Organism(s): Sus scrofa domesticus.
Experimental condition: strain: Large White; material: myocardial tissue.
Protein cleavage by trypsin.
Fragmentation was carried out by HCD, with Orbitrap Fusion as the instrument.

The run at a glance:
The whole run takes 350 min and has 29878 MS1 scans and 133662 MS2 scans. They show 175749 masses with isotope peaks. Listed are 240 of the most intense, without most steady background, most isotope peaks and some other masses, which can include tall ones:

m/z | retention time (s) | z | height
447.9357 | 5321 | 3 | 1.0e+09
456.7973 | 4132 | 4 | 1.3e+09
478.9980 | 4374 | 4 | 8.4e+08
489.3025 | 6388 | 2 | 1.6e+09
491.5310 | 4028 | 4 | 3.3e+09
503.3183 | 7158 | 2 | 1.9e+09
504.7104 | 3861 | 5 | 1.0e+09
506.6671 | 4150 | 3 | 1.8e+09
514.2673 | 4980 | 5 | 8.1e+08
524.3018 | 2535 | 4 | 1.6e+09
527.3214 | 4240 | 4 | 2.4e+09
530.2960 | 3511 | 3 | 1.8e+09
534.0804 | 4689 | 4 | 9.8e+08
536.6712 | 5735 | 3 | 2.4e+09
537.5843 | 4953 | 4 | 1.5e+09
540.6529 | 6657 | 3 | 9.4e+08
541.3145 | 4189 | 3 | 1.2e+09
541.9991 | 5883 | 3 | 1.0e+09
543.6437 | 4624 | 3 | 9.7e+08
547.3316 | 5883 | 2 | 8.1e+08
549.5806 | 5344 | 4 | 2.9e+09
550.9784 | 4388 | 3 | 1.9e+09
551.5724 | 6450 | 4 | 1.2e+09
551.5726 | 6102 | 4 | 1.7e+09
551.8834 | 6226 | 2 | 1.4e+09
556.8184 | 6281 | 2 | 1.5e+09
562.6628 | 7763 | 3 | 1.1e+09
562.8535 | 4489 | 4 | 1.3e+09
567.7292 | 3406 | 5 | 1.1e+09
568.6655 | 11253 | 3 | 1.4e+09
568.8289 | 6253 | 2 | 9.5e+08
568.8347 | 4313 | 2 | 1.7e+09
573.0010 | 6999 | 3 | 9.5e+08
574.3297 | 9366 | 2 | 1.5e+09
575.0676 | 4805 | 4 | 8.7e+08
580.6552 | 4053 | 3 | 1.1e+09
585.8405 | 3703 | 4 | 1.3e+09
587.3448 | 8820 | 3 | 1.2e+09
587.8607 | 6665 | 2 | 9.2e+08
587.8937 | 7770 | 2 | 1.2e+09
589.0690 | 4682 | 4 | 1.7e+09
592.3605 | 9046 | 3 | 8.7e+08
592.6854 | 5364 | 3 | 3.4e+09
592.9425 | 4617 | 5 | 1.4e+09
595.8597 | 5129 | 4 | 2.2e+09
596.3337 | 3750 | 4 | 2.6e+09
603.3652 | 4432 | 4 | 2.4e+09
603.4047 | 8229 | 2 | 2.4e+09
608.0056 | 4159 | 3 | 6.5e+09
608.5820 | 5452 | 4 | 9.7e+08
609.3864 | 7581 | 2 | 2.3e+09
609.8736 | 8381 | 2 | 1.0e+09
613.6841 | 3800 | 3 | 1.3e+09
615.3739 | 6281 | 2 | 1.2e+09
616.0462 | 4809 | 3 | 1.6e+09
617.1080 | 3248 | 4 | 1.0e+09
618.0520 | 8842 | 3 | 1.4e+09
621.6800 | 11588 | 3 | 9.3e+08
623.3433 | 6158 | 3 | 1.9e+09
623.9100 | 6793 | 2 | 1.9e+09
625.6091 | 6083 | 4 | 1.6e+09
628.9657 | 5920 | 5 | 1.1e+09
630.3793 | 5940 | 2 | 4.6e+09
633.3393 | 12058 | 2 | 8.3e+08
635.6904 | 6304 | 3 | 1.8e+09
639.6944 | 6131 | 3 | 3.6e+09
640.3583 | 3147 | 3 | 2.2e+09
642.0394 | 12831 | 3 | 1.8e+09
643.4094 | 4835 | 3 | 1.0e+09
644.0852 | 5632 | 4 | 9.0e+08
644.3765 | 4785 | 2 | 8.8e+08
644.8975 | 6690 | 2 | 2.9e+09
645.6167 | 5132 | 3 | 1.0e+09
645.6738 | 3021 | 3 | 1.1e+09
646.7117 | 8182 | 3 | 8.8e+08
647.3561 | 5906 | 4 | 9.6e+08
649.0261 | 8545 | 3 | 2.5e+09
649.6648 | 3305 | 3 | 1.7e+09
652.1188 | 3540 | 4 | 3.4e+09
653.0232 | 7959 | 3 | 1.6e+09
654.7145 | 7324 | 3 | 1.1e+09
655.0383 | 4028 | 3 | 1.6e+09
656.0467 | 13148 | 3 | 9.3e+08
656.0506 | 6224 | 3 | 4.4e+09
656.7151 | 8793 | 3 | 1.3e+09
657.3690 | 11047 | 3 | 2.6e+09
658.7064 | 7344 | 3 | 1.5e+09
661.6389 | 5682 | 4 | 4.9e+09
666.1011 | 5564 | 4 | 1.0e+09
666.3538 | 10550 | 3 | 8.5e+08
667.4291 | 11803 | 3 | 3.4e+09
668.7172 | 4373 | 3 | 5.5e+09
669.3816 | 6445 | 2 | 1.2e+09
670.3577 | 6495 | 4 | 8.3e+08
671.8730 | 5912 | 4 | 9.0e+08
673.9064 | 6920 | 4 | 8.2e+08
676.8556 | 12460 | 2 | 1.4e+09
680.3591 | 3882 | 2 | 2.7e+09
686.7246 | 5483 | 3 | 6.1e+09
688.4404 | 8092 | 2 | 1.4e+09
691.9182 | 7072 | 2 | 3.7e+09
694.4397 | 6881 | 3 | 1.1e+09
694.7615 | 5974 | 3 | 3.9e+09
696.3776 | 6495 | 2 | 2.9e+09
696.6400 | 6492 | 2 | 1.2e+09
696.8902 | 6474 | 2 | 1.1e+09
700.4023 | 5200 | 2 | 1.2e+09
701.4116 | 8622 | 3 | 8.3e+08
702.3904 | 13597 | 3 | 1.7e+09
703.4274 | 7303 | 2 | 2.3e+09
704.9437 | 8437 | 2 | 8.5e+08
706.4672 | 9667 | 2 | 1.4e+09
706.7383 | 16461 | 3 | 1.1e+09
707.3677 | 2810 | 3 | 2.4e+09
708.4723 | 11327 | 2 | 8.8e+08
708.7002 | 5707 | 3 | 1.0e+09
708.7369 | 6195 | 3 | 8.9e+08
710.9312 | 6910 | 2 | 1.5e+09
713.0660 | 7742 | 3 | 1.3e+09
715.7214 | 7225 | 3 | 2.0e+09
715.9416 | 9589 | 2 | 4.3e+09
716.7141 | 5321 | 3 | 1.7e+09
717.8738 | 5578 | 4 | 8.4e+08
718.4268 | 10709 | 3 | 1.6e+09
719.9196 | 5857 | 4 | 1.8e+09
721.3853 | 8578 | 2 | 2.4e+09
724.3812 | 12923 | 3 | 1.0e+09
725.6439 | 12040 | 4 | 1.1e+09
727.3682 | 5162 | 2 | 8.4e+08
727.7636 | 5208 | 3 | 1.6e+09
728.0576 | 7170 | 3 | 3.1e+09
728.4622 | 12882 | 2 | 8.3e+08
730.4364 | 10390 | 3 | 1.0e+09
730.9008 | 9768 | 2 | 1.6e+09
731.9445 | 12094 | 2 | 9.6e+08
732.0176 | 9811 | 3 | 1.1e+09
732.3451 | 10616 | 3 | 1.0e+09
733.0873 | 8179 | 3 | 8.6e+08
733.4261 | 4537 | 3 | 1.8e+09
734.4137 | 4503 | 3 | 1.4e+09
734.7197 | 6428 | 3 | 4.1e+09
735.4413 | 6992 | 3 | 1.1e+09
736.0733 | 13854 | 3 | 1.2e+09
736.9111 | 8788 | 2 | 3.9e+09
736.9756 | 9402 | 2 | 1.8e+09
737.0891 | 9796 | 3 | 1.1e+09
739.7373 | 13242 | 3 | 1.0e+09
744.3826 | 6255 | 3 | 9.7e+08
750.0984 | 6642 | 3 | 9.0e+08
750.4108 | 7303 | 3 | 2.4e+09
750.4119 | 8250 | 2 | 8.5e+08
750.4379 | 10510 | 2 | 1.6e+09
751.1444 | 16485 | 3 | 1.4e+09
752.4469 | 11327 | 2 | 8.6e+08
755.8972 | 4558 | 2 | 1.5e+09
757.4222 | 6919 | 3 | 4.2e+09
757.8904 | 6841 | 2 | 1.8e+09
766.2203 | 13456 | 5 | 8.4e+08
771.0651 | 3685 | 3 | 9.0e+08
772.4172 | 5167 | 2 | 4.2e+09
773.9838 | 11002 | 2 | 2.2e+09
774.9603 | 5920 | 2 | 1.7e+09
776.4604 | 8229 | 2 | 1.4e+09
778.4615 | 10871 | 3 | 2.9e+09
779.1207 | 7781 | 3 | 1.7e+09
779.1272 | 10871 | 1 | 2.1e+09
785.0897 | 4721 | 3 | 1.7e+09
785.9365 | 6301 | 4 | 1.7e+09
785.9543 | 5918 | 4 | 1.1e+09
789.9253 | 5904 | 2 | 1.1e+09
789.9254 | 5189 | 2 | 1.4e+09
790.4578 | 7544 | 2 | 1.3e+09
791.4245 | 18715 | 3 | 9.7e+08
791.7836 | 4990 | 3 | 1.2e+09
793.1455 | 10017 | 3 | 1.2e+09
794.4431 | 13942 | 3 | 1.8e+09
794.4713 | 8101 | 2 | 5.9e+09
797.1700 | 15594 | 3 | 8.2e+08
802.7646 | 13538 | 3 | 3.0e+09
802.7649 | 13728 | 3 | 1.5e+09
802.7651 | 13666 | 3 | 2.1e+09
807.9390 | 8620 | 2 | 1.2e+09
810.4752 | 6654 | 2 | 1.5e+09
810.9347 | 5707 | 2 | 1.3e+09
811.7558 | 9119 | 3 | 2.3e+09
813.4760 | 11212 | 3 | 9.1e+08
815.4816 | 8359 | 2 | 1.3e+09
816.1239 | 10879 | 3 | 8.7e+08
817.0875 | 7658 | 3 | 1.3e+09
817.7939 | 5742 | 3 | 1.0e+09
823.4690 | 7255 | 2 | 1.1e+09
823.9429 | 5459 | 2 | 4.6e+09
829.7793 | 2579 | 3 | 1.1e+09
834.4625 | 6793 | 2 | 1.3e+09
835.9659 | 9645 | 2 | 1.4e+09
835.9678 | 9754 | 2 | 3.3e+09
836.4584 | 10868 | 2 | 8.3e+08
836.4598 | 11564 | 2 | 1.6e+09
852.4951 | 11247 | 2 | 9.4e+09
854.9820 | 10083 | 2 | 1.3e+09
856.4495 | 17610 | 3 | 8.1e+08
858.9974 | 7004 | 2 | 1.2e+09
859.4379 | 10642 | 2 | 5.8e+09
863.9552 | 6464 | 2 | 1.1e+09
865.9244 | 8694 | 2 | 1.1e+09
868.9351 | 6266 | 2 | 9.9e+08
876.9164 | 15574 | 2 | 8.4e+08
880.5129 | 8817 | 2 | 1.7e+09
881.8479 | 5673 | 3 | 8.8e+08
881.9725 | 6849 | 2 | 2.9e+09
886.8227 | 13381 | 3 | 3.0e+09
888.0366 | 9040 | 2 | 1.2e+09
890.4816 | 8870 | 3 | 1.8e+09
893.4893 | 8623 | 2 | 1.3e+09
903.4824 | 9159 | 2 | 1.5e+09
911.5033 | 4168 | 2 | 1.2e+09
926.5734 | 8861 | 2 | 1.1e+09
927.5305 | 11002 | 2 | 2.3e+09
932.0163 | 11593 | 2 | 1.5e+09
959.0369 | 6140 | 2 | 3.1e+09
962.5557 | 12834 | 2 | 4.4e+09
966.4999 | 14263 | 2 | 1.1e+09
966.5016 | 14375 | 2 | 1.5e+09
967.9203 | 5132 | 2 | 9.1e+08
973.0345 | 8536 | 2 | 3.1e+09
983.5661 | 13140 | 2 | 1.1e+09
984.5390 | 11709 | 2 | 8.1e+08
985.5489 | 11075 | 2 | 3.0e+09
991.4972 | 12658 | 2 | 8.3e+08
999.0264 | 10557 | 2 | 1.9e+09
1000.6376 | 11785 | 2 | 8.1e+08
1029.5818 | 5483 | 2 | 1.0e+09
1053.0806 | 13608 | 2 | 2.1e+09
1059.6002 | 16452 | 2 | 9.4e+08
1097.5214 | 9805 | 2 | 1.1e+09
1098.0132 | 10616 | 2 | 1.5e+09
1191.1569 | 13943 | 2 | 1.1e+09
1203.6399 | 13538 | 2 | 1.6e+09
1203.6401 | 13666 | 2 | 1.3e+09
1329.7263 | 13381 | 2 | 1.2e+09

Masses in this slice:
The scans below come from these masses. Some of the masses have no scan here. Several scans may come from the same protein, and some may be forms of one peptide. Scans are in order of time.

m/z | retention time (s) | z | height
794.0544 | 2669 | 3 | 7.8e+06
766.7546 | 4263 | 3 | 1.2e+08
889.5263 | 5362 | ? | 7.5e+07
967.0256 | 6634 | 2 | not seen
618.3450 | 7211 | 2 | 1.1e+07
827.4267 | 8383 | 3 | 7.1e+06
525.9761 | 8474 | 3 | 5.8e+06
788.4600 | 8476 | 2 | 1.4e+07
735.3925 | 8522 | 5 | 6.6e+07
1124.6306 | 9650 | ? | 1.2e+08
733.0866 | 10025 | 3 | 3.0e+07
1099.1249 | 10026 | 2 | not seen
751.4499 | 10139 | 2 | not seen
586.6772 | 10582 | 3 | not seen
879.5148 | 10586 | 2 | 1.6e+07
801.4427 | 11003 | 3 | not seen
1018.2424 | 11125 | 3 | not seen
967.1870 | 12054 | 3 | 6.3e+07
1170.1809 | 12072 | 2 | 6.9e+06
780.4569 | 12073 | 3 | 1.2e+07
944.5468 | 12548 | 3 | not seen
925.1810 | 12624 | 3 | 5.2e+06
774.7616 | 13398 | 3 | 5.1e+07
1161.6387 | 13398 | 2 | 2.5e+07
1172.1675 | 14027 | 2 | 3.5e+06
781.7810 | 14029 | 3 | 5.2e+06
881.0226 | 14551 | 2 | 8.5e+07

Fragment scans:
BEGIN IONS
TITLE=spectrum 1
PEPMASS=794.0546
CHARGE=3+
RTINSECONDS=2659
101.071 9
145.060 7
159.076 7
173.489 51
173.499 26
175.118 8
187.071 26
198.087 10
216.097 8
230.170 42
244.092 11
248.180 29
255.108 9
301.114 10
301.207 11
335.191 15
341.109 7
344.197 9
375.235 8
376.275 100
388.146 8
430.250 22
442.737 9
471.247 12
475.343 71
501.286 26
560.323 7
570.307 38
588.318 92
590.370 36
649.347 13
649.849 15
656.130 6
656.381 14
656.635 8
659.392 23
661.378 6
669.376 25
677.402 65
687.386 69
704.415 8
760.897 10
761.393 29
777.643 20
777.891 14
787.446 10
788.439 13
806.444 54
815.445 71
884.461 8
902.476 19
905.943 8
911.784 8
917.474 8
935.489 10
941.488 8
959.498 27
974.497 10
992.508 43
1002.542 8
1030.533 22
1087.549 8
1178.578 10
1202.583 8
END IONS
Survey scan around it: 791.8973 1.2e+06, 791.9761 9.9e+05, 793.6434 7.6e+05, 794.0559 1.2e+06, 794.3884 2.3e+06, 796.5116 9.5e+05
Proposed peptide: [TMT6plex]-AEASVQSGAGDGEGEESDVK[TMT6plex] (high)
Labelled peaks:
y1	376.275
b4	588.318
b6	815.445
y2	475.343
b5	687.386
y4	677.402
y5	806.444
y7	992.508
tag ion	230.170
b4-H2O	570.307
y3	590.370
b8	959.498
internal GE	187.071
b3	501.286
b5-H2O	669.376
y4-H2O	659.392
b9	1030.533
b2	430.250
b7	902.476
y5-H2O	788.439
internal AGD	244.092
b1	301.207
y9	1178.578
y7-H2O	974.497
y6	935.489
a6	787.446
internal GAGD	301.114
internal QS-H2O	198.087
Q immonium	101.071
b8-H2O	941.488
y6-H2O	917.474
b11	1202.583
a9	1002.542
b10	1087.549
b7-H2O	884.461
internal QS	216.097
internal SG	145.060
internal AS	159.076
a4	560.323

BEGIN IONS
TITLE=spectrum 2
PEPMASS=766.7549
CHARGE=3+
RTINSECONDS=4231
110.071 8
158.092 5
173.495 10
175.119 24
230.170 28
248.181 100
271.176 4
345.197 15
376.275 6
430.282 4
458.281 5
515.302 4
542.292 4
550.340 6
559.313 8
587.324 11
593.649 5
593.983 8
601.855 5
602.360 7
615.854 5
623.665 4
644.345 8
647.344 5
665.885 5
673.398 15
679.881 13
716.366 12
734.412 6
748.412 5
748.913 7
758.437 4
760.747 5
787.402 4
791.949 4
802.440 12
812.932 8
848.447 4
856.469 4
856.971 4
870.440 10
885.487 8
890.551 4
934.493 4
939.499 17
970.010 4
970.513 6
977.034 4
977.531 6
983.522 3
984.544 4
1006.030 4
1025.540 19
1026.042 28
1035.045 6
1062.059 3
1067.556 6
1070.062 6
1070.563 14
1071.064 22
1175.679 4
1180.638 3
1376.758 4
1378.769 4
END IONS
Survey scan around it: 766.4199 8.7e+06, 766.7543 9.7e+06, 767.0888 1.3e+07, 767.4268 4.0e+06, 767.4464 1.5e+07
Proposed peptide: [TMT6plex]-SLGSVGPSGTLPRSWQPVSR isolated at M+1 (low)
Labelled peaks:
tag ion	230.170
y1	175.119
b5	673.398
y15++	812.932
prec-NH3+++	760.747
y1-NH3	158.092
y4	458.281
y18++	934.493
b15++ iso1	856.971
b2	430.282
b15++	856.469
b19++	1062.059

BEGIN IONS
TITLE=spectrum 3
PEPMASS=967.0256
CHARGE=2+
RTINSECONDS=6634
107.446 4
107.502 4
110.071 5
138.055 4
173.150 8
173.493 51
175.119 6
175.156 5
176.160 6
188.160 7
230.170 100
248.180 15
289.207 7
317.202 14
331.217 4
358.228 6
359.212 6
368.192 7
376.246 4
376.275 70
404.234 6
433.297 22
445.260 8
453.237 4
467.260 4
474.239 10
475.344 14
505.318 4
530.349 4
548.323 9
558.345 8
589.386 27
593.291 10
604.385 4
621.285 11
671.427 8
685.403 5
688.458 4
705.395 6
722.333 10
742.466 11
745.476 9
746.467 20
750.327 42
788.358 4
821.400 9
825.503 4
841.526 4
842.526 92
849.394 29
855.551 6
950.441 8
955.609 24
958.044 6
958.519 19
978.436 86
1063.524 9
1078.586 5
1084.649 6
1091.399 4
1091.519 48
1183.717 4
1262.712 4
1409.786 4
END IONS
Proposed peptide: [TMT6plex]-SSGC[Carbamidomethyl]EVELPGVNVK[TMT6plex] (high)
Labelled peaks:
tag ion	230.170
y6	842.526
b7	978.436
y1	376.275
b8	1091.519
b5	750.327
b6	849.394
y3	589.386
y7	955.609
prec-NH3++	958.519
y2	475.344
b1	317.202
b4	621.285
a4	593.291
a5	722.333
a6	821.400
a8	1063.524
y5	745.476
a7	950.441
y4-NH3	671.427
internal PGVN	368.192
a1	289.207
b2	404.234
y8	1084.649
y4	688.458
internal PGVNV	467.260
y6-NH3	825.503
y9	1183.717

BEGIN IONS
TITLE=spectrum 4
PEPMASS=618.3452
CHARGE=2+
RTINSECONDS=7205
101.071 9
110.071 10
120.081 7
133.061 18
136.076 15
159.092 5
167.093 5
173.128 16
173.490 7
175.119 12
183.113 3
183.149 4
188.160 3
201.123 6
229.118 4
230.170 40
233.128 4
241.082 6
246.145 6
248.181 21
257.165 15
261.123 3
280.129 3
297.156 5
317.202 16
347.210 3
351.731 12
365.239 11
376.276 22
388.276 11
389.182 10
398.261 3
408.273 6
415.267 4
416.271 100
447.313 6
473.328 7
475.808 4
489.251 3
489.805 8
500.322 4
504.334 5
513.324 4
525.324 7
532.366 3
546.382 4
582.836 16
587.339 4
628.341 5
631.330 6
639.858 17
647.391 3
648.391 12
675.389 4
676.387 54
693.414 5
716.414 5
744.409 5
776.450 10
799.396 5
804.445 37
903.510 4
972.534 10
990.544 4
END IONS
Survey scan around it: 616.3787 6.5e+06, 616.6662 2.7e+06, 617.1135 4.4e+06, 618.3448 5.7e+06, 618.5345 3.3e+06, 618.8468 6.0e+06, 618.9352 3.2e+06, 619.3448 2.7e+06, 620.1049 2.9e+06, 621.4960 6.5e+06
Proposed peptide: [TMT6plex]-SVTASLSDAR (very low)
Labelled peaks:
b2	416.271
tag ion	230.170
b1	317.202
y1	175.119
a2	388.276
b5	675.389
a5	647.391
b2-H2O	398.261

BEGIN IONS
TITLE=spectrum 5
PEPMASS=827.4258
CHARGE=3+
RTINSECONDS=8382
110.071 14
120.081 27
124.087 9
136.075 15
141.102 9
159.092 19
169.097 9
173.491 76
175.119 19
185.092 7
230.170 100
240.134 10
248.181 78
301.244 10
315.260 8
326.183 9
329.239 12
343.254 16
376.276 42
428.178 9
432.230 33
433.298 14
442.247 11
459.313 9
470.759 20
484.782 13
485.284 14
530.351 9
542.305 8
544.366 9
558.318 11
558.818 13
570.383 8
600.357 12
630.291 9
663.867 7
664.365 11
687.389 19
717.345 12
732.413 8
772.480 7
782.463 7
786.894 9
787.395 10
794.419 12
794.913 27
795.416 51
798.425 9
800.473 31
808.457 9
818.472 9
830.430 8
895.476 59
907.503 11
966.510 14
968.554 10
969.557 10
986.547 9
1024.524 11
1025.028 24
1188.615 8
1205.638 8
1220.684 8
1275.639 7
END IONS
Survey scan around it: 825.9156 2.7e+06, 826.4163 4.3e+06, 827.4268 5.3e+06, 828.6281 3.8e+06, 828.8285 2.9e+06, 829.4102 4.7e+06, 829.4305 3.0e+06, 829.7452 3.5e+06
Proposed peptide: [TMT6plex]-QLESLWSDSPAAAPGAQAGAPAR (fairly high); alternatively [TMT6plex]-LQESLWSDSPAAAPGAQAGAPAR (very low)
These differ by one swap of neighbours.
Labelled peaks (top candidate):
tag ion	230.170
y10	895.476
b5	800.473
b4	687.389
W immonium	159.092
y1	175.119
y11	966.510
b3	600.357
internal PAA	240.134
b6-H2O iso1	969.557
b6-H2O	968.554
b6	986.547
y9	798.425
y3-NH3	326.183
y6	542.305
b8	1188.615
y14	1205.638
b9	1275.639
a5	772.480
b5-H2O	782.463

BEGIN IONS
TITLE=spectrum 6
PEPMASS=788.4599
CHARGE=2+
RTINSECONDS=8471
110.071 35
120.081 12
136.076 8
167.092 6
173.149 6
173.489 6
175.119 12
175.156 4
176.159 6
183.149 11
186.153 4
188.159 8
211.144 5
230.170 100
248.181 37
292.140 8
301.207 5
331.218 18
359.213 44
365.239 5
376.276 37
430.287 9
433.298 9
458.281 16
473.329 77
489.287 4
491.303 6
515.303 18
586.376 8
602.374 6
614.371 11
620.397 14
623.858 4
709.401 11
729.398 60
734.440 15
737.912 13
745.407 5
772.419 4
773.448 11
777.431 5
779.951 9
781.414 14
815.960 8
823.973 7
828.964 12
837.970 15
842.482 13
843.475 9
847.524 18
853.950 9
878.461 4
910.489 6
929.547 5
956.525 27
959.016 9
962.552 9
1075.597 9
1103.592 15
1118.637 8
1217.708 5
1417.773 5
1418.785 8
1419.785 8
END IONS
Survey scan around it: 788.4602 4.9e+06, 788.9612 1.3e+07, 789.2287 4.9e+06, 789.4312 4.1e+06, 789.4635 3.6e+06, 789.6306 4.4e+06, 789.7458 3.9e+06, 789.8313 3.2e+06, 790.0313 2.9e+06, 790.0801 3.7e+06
Proposed peptide: [TMT6plex]-EVGVDINFPK[TMT6plex] (high)
Labelled peaks:
tag ion	230.170
y2	473.329
b5	729.398
b1	359.213
y1	376.276
b7	956.525
b3	515.303
a1	331.218
y5	847.524
b2	458.281
b8	1103.592
y4	734.440
y3	620.397
b6	842.482
F immonium	120.081
b4	614.371
a8	1075.597
a2	430.287
y6	962.552
prec-NH3++	779.951
a4	586.376
y8	1118.637
y9	1217.708

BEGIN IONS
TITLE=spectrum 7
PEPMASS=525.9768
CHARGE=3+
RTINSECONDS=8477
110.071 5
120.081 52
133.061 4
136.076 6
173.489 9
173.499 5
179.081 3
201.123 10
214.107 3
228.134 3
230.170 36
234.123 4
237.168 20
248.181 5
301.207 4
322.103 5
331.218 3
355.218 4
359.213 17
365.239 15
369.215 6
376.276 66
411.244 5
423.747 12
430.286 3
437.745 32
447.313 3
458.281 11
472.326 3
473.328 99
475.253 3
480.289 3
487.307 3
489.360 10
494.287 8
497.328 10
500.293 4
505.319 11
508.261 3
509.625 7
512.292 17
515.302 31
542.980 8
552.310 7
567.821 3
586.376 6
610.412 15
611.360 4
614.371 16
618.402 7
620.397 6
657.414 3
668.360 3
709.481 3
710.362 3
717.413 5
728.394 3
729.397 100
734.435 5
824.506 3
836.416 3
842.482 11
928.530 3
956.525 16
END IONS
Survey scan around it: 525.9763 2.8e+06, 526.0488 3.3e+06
The same neutral mass as scan 6, at another charge and at about the same time. Shared peaks include that scan's b4, b5, b6, b7, y1, y2, y3 and y4.
Proposed peptide: [TMT6plex]-EVGVDINFPK[TMT6plex] (high)
Labelled peaks:
b5	729.397
y2	473.328
y1	376.276
F immonium	120.081
tag ion	230.170
b3	515.302
y2++	237.168
b1	359.213
b4	614.371
b7	956.525
b6	842.482
b2	458.281
y3	620.397
a4	586.376
y4	734.435
y4-NH3	717.413
a1	331.218
a2	430.286
internal IN	228.134
a7	928.530
a3	487.307

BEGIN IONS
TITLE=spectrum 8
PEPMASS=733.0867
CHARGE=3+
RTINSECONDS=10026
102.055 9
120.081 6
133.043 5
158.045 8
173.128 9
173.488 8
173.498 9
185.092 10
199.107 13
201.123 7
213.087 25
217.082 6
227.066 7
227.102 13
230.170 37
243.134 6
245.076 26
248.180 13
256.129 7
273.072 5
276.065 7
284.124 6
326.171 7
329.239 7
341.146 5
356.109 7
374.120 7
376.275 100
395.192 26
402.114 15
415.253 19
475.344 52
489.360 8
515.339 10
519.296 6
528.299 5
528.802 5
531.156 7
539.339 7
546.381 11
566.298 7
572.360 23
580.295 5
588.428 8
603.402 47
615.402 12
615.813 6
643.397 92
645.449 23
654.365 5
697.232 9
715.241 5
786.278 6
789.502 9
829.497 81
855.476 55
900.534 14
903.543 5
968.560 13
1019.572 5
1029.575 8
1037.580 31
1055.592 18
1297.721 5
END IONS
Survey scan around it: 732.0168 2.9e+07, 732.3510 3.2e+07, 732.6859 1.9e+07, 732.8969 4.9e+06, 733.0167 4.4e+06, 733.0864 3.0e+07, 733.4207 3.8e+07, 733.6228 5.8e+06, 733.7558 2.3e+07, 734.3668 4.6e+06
Proposed peptide: [TMT6plex]-VSVGAPDLSLEAPEGGIK[TMT6plex] (high)
Labelled peaks:
y1	376.275
b5	643.397
y6	829.497
b7	855.476
y4	603.402
tag ion	230.170
b9-H2O	1037.580
internal PD	213.087
b4	572.360
y6++	415.253
b9	1055.592
y7	900.534
internal PE-CO	199.107
b8	968.560
internal PE	227.102
a5	615.402
y3	546.381
b3	515.339
internal PD-CO	185.092
E immonium	102.055
internal LS-CO	173.128
y2	489.360
y8	1029.575
b1	329.239
internal LS	201.123
internal PDL	326.171
internal LE	243.134
internal APD	284.124
internal GAPD	341.146
b11	1297.721

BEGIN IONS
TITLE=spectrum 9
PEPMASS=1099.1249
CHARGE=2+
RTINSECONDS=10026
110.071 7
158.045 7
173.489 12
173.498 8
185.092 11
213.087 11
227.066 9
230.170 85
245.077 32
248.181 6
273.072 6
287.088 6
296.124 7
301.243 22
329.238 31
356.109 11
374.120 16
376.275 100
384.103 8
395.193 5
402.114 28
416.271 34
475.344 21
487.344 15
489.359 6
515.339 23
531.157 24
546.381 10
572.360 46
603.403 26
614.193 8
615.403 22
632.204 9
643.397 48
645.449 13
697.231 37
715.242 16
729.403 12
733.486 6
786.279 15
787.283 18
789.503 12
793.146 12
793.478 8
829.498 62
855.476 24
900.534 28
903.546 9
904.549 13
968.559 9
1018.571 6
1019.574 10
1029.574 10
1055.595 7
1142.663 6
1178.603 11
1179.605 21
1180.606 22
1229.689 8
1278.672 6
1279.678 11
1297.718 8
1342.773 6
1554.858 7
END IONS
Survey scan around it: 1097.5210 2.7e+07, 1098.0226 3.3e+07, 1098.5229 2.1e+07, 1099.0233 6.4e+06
The same neutral mass as scan 8, at another charge and at about the same time. The peaks in common include scan 8's b11, y1, y2, y3, y4, y6, y7 and y8.
Proposed peptide: [TMT6plex]-VSVGAPDLSLEAPEGGIK[TMT6plex] (high)
Labelled peaks:
y1	376.275
tag ion	230.170
y6	829.498
b5	643.397
b4	572.360
b2	416.271
b1	329.238
y7	900.534
y4	603.403
b7	855.476
b3	515.339
a1	301.243
a5	615.403
a3	487.344
y12++	729.403
internal PD	213.087
internal PD-CO	185.092
y8	1029.574
y3	546.381
b8	968.559
b11	1297.718
y10	1229.689
b9	1055.595
y13	1554.858
y9	1142.663
y11	1342.773
y2	489.359

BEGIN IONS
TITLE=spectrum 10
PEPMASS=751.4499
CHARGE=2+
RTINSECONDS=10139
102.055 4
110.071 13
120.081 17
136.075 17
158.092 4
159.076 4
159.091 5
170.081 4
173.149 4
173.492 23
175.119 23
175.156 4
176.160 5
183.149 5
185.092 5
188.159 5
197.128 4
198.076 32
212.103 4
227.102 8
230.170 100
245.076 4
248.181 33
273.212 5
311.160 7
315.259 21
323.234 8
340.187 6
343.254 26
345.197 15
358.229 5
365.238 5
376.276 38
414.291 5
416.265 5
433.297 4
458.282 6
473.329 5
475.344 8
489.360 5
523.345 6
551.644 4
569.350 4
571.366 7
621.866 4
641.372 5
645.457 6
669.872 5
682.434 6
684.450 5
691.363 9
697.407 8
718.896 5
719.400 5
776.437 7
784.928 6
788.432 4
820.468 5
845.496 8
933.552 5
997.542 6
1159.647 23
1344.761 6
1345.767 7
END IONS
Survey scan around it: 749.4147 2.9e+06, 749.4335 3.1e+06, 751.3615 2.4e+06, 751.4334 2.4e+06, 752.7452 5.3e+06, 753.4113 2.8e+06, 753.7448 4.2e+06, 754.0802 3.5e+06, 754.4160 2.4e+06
Proposed peptide: [TMT6plex]-LPEIYIQLQR (high)
Labelled peaks:
tag ion	230.170
b1	343.254
y1	175.119
y9	1159.647
a1	315.259
Y immonium	136.075
b5	845.496
internal PEI	340.187
b4	682.434
y7	933.552
y3	416.265
y6	820.468
y1-NH3	158.092
b3	569.350
E immonium	102.055

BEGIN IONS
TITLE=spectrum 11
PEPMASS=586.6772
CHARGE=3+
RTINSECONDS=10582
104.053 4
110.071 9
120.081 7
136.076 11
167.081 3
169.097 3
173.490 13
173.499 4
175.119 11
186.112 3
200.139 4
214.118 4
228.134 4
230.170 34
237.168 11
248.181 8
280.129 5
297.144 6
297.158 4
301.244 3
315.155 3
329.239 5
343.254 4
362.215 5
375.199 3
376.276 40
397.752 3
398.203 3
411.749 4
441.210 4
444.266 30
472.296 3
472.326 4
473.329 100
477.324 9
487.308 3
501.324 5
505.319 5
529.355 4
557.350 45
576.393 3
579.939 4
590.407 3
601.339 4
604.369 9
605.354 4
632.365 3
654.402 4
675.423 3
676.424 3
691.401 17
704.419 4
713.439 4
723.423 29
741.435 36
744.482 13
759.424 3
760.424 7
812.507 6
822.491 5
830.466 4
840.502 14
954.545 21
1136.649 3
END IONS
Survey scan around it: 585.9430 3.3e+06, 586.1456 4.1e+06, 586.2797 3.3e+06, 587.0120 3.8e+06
Proposed peptide: [TMT6plex]-VDLPSVNLSMPK[TMT6plex] (high)
Labelled peaks:
y2	473.329
b3	557.350
y1	376.276
b5	741.435
tag ion	230.170
b2	444.266
b5-H2O	723.423
b7	954.545
y4	691.401
b6	840.502
y2++	237.168
y3	604.369
a6	812.507
b1	329.239
b6-H2O	822.491
b4	654.402
M immonium	104.053
a5	713.439
internal NL-CO	200.139
y9++	601.339
a3	529.355
internal VN	214.118
internal NL	228.134
a1	301.244
internal PSVN	398.203
b9-H2O	1136.649

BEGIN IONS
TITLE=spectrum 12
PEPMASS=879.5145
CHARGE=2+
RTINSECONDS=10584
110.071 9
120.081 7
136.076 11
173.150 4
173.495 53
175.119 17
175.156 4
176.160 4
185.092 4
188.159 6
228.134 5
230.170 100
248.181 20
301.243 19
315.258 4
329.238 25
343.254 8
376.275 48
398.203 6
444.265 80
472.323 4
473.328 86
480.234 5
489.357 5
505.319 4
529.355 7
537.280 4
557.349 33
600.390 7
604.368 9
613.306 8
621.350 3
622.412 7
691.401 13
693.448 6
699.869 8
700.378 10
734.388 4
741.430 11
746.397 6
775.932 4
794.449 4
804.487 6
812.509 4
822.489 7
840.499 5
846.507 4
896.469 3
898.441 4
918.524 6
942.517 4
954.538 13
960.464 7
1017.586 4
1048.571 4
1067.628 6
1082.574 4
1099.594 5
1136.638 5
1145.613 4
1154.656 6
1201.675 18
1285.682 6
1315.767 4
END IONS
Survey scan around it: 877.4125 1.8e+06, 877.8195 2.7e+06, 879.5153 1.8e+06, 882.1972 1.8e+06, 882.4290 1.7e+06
Same neutral mass as scan 11, at another charge and at about the same time. Shared peaks include that scan's b3, b5, b6, b7, y1, y2, y3 and y4.
Proposed peptide: [TMT6plex]-VDLPSVNLSMPK[TMT6plex] (high)
Labelled peaks:
tag ion	230.170
y2	473.328
b2	444.265
y1	376.275
b3	557.349
b1	329.238
a1	301.243
y9	1201.675
b7	954.538
y4	691.401
b5	741.430
y3	604.368
b6-H2O	822.489
a3	529.355
y6	918.524
b9	1154.656
y5	804.487
b8	1067.628
internal PSVN	398.203
b9-H2O	1136.638
b6	840.499
internal NL	228.134
y7	1017.586
internal PS	185.092
a6	812.509

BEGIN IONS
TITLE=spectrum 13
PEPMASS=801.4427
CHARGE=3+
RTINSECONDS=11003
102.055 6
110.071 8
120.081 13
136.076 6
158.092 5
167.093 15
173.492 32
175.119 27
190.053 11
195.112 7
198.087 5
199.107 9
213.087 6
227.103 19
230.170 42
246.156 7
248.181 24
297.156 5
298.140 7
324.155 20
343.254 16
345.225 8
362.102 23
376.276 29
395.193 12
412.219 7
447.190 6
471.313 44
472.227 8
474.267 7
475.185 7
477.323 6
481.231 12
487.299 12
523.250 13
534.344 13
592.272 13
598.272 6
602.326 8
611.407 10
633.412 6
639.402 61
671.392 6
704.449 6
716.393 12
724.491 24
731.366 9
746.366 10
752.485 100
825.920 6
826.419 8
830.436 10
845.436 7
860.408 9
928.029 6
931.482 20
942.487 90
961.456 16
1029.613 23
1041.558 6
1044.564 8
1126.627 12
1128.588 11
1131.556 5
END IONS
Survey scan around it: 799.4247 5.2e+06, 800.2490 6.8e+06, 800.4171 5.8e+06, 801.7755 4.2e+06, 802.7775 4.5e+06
Proposed peptide: [TMT6plex]-LQPALPPEAQSVPELEEVAR (high)
Labelled peaks:
b5	752.485
y8	942.487
b4	639.402
b2	471.313
tag ion	230.170
y1	175.119
a5	724.491
internal PPE	324.155
internal PE	227.103
b1	343.254
internal PPEAQ	523.250
y6	716.393
internal PPEA	395.193
y10	1128.588
a4	611.407
internal PE-CO	199.107
y3	345.225
y15++ iso1	826.419
internal PEA	298.140
internal QSVP	412.219
y4	474.267
y2	246.156
y7	845.436
internal PP	195.112
y9	1041.558
internal PELEE	598.272
y15++	825.920
E immonium	102.055
y1-NH3	158.092
internal QPA	297.156
Probable second peptide in the scan: [TMT6plex]-WNTDNTLGTEITVEDQLAR (3+, m/z 802.41): y4 487.299, y5 602.326, y6 731.366, b4 746.366, y7 830.436, b5 860.408, y8 931.482, b6 961.456, y9 1044.564, b8 1131.556

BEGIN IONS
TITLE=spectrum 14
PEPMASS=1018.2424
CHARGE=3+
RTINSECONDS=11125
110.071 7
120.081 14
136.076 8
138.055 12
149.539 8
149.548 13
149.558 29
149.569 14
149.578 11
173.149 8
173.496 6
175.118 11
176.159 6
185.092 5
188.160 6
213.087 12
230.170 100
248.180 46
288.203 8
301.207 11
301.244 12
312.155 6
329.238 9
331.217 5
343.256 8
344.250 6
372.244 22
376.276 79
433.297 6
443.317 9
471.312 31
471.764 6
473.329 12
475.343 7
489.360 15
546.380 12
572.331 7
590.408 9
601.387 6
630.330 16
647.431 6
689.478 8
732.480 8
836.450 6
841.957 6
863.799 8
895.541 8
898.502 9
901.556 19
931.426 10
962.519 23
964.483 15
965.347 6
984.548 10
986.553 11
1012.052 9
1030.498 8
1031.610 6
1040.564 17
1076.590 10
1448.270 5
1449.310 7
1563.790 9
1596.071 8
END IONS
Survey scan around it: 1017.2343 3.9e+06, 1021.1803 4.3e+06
Proposed peptide: [TMT6plex]-VEGDGVRVPGLGGTGTLEVGAPDVTLK[TMT6plex] isolated at M+1 (fairly high)
Labelled peaks:
tag ion	230.170
y1	376.276
b18++	962.519
y6	901.556
b20++	1040.564
b4	630.330
y2	489.360
a1	301.244
b1	329.238
y3	590.408
b19++	1012.052
y4	689.478
b7++	471.764
internal PDV	312.155

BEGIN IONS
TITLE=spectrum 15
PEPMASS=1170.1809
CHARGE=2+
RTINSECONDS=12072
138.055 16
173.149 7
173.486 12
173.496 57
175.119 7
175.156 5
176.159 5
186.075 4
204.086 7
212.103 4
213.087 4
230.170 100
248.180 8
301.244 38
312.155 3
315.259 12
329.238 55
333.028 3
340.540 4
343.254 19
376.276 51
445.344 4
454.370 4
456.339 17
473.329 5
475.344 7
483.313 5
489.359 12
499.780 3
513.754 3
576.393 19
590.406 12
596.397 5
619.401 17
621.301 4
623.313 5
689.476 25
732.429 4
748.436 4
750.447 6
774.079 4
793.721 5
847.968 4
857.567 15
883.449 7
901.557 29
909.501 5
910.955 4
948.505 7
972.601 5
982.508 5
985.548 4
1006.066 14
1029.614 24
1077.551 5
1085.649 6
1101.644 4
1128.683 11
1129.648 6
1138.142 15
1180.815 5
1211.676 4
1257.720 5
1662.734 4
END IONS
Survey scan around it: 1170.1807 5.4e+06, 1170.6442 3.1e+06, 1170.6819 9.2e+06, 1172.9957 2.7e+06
Proposed peptide: [TMT6plex]-VPGLGGTGTLEVGAPDVTLK[TMT6plex] (high)
Labelled peaks:
tag ion	230.170
b1	329.238
y1	376.276
a1	301.244
y6	901.557
y4	689.476
y8	1029.614
y19++	1006.066
y2	489.359
y3	590.406
y9	1128.683
y10	1257.720
y7	972.601
b3	483.313
b4	596.397
b11	1211.676
internal PDV	312.155
Probable second peptide in the scan: [TMT6plex]-ILYMM[Oxidation]DEINNPALTVK[TMT6plex] (2+, m/z 1170.14): b2 456.339, y2 475.344, y3 576.393, b3 619.401, b4 750.447, y6 857.567, y8 1085.649

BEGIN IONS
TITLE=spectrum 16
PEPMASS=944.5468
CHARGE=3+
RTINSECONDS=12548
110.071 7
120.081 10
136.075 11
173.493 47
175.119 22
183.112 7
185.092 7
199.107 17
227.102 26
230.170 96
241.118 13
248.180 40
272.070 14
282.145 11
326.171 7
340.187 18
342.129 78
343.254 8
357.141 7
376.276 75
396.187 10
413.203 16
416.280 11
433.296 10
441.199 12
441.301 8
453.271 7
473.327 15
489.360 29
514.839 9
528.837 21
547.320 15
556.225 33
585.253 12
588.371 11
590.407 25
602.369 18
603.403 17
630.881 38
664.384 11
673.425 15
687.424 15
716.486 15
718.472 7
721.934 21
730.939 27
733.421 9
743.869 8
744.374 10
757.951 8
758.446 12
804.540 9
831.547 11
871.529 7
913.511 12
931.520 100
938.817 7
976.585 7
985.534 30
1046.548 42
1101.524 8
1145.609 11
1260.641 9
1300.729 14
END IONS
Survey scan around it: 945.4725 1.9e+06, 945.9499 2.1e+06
Proposed peptide: [TMT6plex]-MK[TMT6plex]LPQFGISAPGSDLDINLK[TMT6plex] (high)
Labelled peaks:
tag ion	230.170
y1	376.276
b7++	630.881
y2	489.360
b9++	730.939
b9-H2O++	721.934
b5++	528.837
b6++	602.369
y3	603.403
b8++	687.424
y4	716.486
y10	1300.729
internal PGSDLD	585.253
b3	831.547
b3++	416.280
F immonium	120.081
internal PGSD	357.141
b2	718.472

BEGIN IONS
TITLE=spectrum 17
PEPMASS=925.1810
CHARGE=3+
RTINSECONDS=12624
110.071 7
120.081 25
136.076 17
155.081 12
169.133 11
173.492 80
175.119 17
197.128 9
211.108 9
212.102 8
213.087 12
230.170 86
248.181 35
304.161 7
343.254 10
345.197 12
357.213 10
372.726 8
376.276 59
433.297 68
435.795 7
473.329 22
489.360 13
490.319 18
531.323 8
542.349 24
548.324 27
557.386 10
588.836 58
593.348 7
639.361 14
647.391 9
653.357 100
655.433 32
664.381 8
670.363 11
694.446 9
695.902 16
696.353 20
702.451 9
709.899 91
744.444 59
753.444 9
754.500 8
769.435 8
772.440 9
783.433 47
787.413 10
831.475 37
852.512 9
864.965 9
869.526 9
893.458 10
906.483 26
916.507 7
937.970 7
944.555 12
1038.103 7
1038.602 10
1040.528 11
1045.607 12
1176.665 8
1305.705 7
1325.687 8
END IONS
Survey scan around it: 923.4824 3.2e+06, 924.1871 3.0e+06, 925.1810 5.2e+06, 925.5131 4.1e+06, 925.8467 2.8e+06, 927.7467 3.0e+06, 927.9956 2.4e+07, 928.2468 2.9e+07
Proposed peptide: [TMT6plex]-DK[TMT6plex]PVYDELFYTLSPVN[Deamidated]GK[TMT6plex] (high)
Labelled peaks:
b7++	653.357
b8++	709.899
tag ion	230.170
y2	433.297
y5	744.444
y1	376.276
b6++	588.836
b9++	783.433
y6	831.475
y3	548.324
b11-H2O++	906.483
F immonium	120.081
Y immonium	136.076
b1	345.197
y7	944.555
y8	1045.607
internal PV-CO	169.133
internal PV	197.128
b10++	864.965
b2	702.451
y4	647.391
b5++	531.323
b6	1176.665
y5++	372.726
b7	1305.705

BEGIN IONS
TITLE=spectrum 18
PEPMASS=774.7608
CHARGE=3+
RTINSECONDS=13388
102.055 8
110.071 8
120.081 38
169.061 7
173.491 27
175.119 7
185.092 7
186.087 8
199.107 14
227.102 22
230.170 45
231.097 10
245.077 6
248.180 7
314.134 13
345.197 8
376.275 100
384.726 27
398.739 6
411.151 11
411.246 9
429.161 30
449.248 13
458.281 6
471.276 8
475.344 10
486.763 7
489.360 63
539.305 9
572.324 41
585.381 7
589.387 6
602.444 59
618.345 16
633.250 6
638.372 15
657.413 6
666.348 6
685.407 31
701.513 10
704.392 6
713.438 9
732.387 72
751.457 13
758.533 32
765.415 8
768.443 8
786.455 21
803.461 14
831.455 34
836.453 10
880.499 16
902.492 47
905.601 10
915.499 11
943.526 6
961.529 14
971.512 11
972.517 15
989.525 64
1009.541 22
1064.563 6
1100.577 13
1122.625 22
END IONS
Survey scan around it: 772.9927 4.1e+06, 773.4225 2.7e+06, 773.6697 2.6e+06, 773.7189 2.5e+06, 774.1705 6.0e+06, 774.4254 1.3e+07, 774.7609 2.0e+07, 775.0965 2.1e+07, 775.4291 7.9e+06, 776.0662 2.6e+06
Proposed peptide: [TMT6plex]-GPSFNVASPESDFGVLLK[TMT6plex] (high)
Labelled peaks:
y1	376.275
b5	732.387
b8	989.525
y2	489.360
y3	602.444
b7	902.492
tag ion	230.170
F immonium	120.081
b6	831.455
y5	758.533
internal PESD	429.161
internal PE	227.102
y17-H2O++	1009.541
b4	618.345
a6	803.461
internal PE-CO	199.107
a8	961.529
internal SPE	314.134
b8-H2O	971.512
y4	701.513
y6	905.601
b3	471.276
E immonium	102.055
internal PS	185.092
internal PESDFG	633.250
a5	704.392
Probable second peptide in the scan: [TMT6plex]-DINITEGQVLEEIVQHVR (3+, m/z 774.43): y1 175.119, y3 411.246, b2 458.281, y4 539.305, b3 572.324, y5 638.372, b4 685.407, y6 751.457, b5 786.455, y7 880.499, b6 915.499, b7 972.517, b8 1100.577, y9 1122.625

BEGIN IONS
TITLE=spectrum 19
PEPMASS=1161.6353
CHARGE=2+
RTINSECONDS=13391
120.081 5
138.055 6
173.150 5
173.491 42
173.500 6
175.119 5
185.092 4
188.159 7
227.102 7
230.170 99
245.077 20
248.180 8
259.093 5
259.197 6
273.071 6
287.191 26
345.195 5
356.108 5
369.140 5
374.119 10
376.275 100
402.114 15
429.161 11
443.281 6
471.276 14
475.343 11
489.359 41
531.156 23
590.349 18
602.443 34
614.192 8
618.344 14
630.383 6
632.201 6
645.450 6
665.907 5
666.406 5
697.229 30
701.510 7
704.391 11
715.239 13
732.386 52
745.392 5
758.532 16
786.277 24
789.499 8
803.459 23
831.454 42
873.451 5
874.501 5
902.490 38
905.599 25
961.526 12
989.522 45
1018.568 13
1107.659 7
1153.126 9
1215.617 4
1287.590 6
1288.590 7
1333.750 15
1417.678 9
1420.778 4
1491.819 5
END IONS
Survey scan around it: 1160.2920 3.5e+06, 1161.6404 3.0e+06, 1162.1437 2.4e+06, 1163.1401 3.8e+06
Same neutral mass as scan 18, at another charge and at about the same time. Shared peaks include scan 18's b7, b8, y1, y2, y3, y4, y5 and y6.
Proposed peptide: [TMT6plex]-GPSFNVASPESDFGVLLK[TMT6plex] (high)
Labelled peaks:
y1	376.275
tag ion	230.170
b5	732.386
b8	989.522
b6	831.454
y2	489.359
b7	902.490
y3	602.443
b1	287.191
y6	905.599
a6	803.459
a4	590.349
y5	758.532
y10	1333.750
b4	618.344
b3	471.276
a8	961.526
internal PESD	429.161
a5	704.391
prec-NH3++	1153.126
b12	1417.678
internal PE	227.102
y4	701.510
y8	1107.659
a3	443.281
a1	259.197
a7	874.501
F immonium	120.081
y12	1491.819
internal PS	185.092
b10	1215.617
y11	1420.778

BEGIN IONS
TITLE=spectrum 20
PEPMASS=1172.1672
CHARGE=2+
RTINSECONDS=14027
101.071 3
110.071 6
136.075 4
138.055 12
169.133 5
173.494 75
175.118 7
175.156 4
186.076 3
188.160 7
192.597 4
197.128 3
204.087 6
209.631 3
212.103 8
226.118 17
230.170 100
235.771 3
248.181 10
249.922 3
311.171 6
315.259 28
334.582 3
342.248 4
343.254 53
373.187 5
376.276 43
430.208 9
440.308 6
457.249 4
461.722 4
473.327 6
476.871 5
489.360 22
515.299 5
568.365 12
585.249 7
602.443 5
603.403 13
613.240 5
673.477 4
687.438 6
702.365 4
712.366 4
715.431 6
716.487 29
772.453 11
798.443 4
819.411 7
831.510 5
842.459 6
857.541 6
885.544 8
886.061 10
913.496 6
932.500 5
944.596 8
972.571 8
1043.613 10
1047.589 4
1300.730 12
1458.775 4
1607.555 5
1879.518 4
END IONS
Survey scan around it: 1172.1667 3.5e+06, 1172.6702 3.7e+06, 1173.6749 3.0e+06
Compared with scan 16, the neutral mass is about 488.30 Da lighter. The peaks in common include that scan's y1, y2, y3, y4 and y10. Shifted by that mass: that scan's b3 to 343.254 (b1 here).
Proposed peptide: [TMT6plex]-LPQFGISAPGSDLDINLK[TMT6plex] (high)
Labelled peaks:
tag ion	230.170
b1	343.254
y1	376.276
y4	716.487
a1	315.259
y2	489.360
internal APG	226.118
y3	603.403
y10	1300.730
b3	568.365
b5	772.453
b8	1043.613
internal PQFG	430.208
b7	972.571
b6	885.544
y6	944.596
internal PGSDLD	585.249
b4	715.431
b2	440.308
a6	857.541
a4	687.438
internal PQF	373.187
y5	831.510
Q immonium	101.071

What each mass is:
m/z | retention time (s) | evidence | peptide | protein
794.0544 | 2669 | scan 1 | [TMT6plex]-AEASVQSGAGDGEGEESDVK[TMT6plex] | AHNAK
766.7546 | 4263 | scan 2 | [TMT6plex]-SLGSVGPSGTLPRSWQPVSR isolated at M+1 (only a guess) | SH3 domain-containing protein (A0A8D0TUW5), if the peptide is right
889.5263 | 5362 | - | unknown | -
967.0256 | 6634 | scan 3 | [TMT6plex]-SSGC[Carbamidomethyl]EVELPGVNVK[TMT6plex] | AHNAK
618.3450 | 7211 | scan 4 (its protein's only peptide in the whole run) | [TMT6plex]-SVTASLSDAR (only a guess) | Protein transport protein Sec24A isoform 1 (A0A480Y328), if the peptide is right (rests on one peptide)
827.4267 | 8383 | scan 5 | [TMT6plex]-QLESLWSDSPAAAPGAQAGAPAR | SH3 domain-containing protein (A0A8D0TUW5)
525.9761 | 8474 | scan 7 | [TMT6plex]-EVGVDINFPK[TMT6plex] | AHNAK
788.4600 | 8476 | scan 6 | [TMT6plex]-EVGVDINFPK[TMT6plex] | AHNAK
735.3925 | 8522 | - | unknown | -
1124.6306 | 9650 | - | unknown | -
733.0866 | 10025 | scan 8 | [TMT6plex]-VSVGAPDLSLEAPEGGIK[TMT6plex] | AHNAK
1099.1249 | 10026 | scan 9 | [TMT6plex]-VSVGAPDLSLEAPEGGIK[TMT6plex] | AHNAK
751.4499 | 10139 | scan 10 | [TMT6plex]-LPEIYIQLQR | EHD4
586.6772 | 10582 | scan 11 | [TMT6plex]-VDLPSVNLSMPK[TMT6plex] | AHNAK
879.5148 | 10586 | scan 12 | [TMT6plex]-VDLPSVNLSMPK[TMT6plex] | AHNAK
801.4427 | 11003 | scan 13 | [TMT6plex]-LQPALPPEAQSVPELEEVAR | SH3 domain-containing protein (A0A8D0TUW5)
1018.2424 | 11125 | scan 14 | [TMT6plex]-VEGDGVRVPGLGGTGTLEVGAPDVTLK[TMT6plex] isolated at M+1 | AHNAK
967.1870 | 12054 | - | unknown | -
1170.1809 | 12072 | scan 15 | [TMT6plex]-VPGLGGTGTLEVGAPDVTLK[TMT6plex] | AHNAK
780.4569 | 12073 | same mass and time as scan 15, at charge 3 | [TMT6plex]-VPGLGGTGTLEVGAPDVTLK[TMT6plex] | AHNAK
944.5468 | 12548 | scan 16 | [TMT6plex]-MK[TMT6plex]LPQFGISAPGSDLDINLK[TMT6plex] | AHNAK
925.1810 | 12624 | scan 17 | [TMT6plex]-DK[TMT6plex]PVYDELFYTLSPVN[Deamidated]GK[TMT6plex] | EHD4
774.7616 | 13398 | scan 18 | [TMT6plex]-GPSFNVASPESDFGVLLK[TMT6plex] | AHNAK
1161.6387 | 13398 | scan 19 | [TMT6plex]-GPSFNVASPESDFGVLLK[TMT6plex] | AHNAK
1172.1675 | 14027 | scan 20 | [TMT6plex]-LPQFGISAPGSDLDINLK[TMT6plex] | AHNAK
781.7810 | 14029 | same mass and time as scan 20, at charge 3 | [TMT6plex]-LPQFGISAPGSDLDINLK[TMT6plex] | AHNAK
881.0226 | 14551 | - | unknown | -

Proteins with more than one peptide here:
- Scans 1, 3, 6, 7, 8, 9, 11, 12, 14, 15, 16, 18, 19 and 20: 10 peptides of AHNAK nucleoprotein (AHNAK, A0ABB5UP96). These scans cover residues 5523-5534, 5578-5604, 5623-5640, 5644-5663, 5741-5754, 5787-5804 and 5915-5944 of its 6127 residues.
- Scans 5 and 13: 2 peptides of SH3 domain-containing protein (A0A8D0TUW5). These scans cover residues 53-75 and 515-534 of its 848 residues. Scan 2 may belong here too.
- Scans 10 and 17: 2 peptides of EH domain containing 4 (EHD4, A0A4X1V093). These scans cover residues 338-347 and 447-464 of its 541 residues.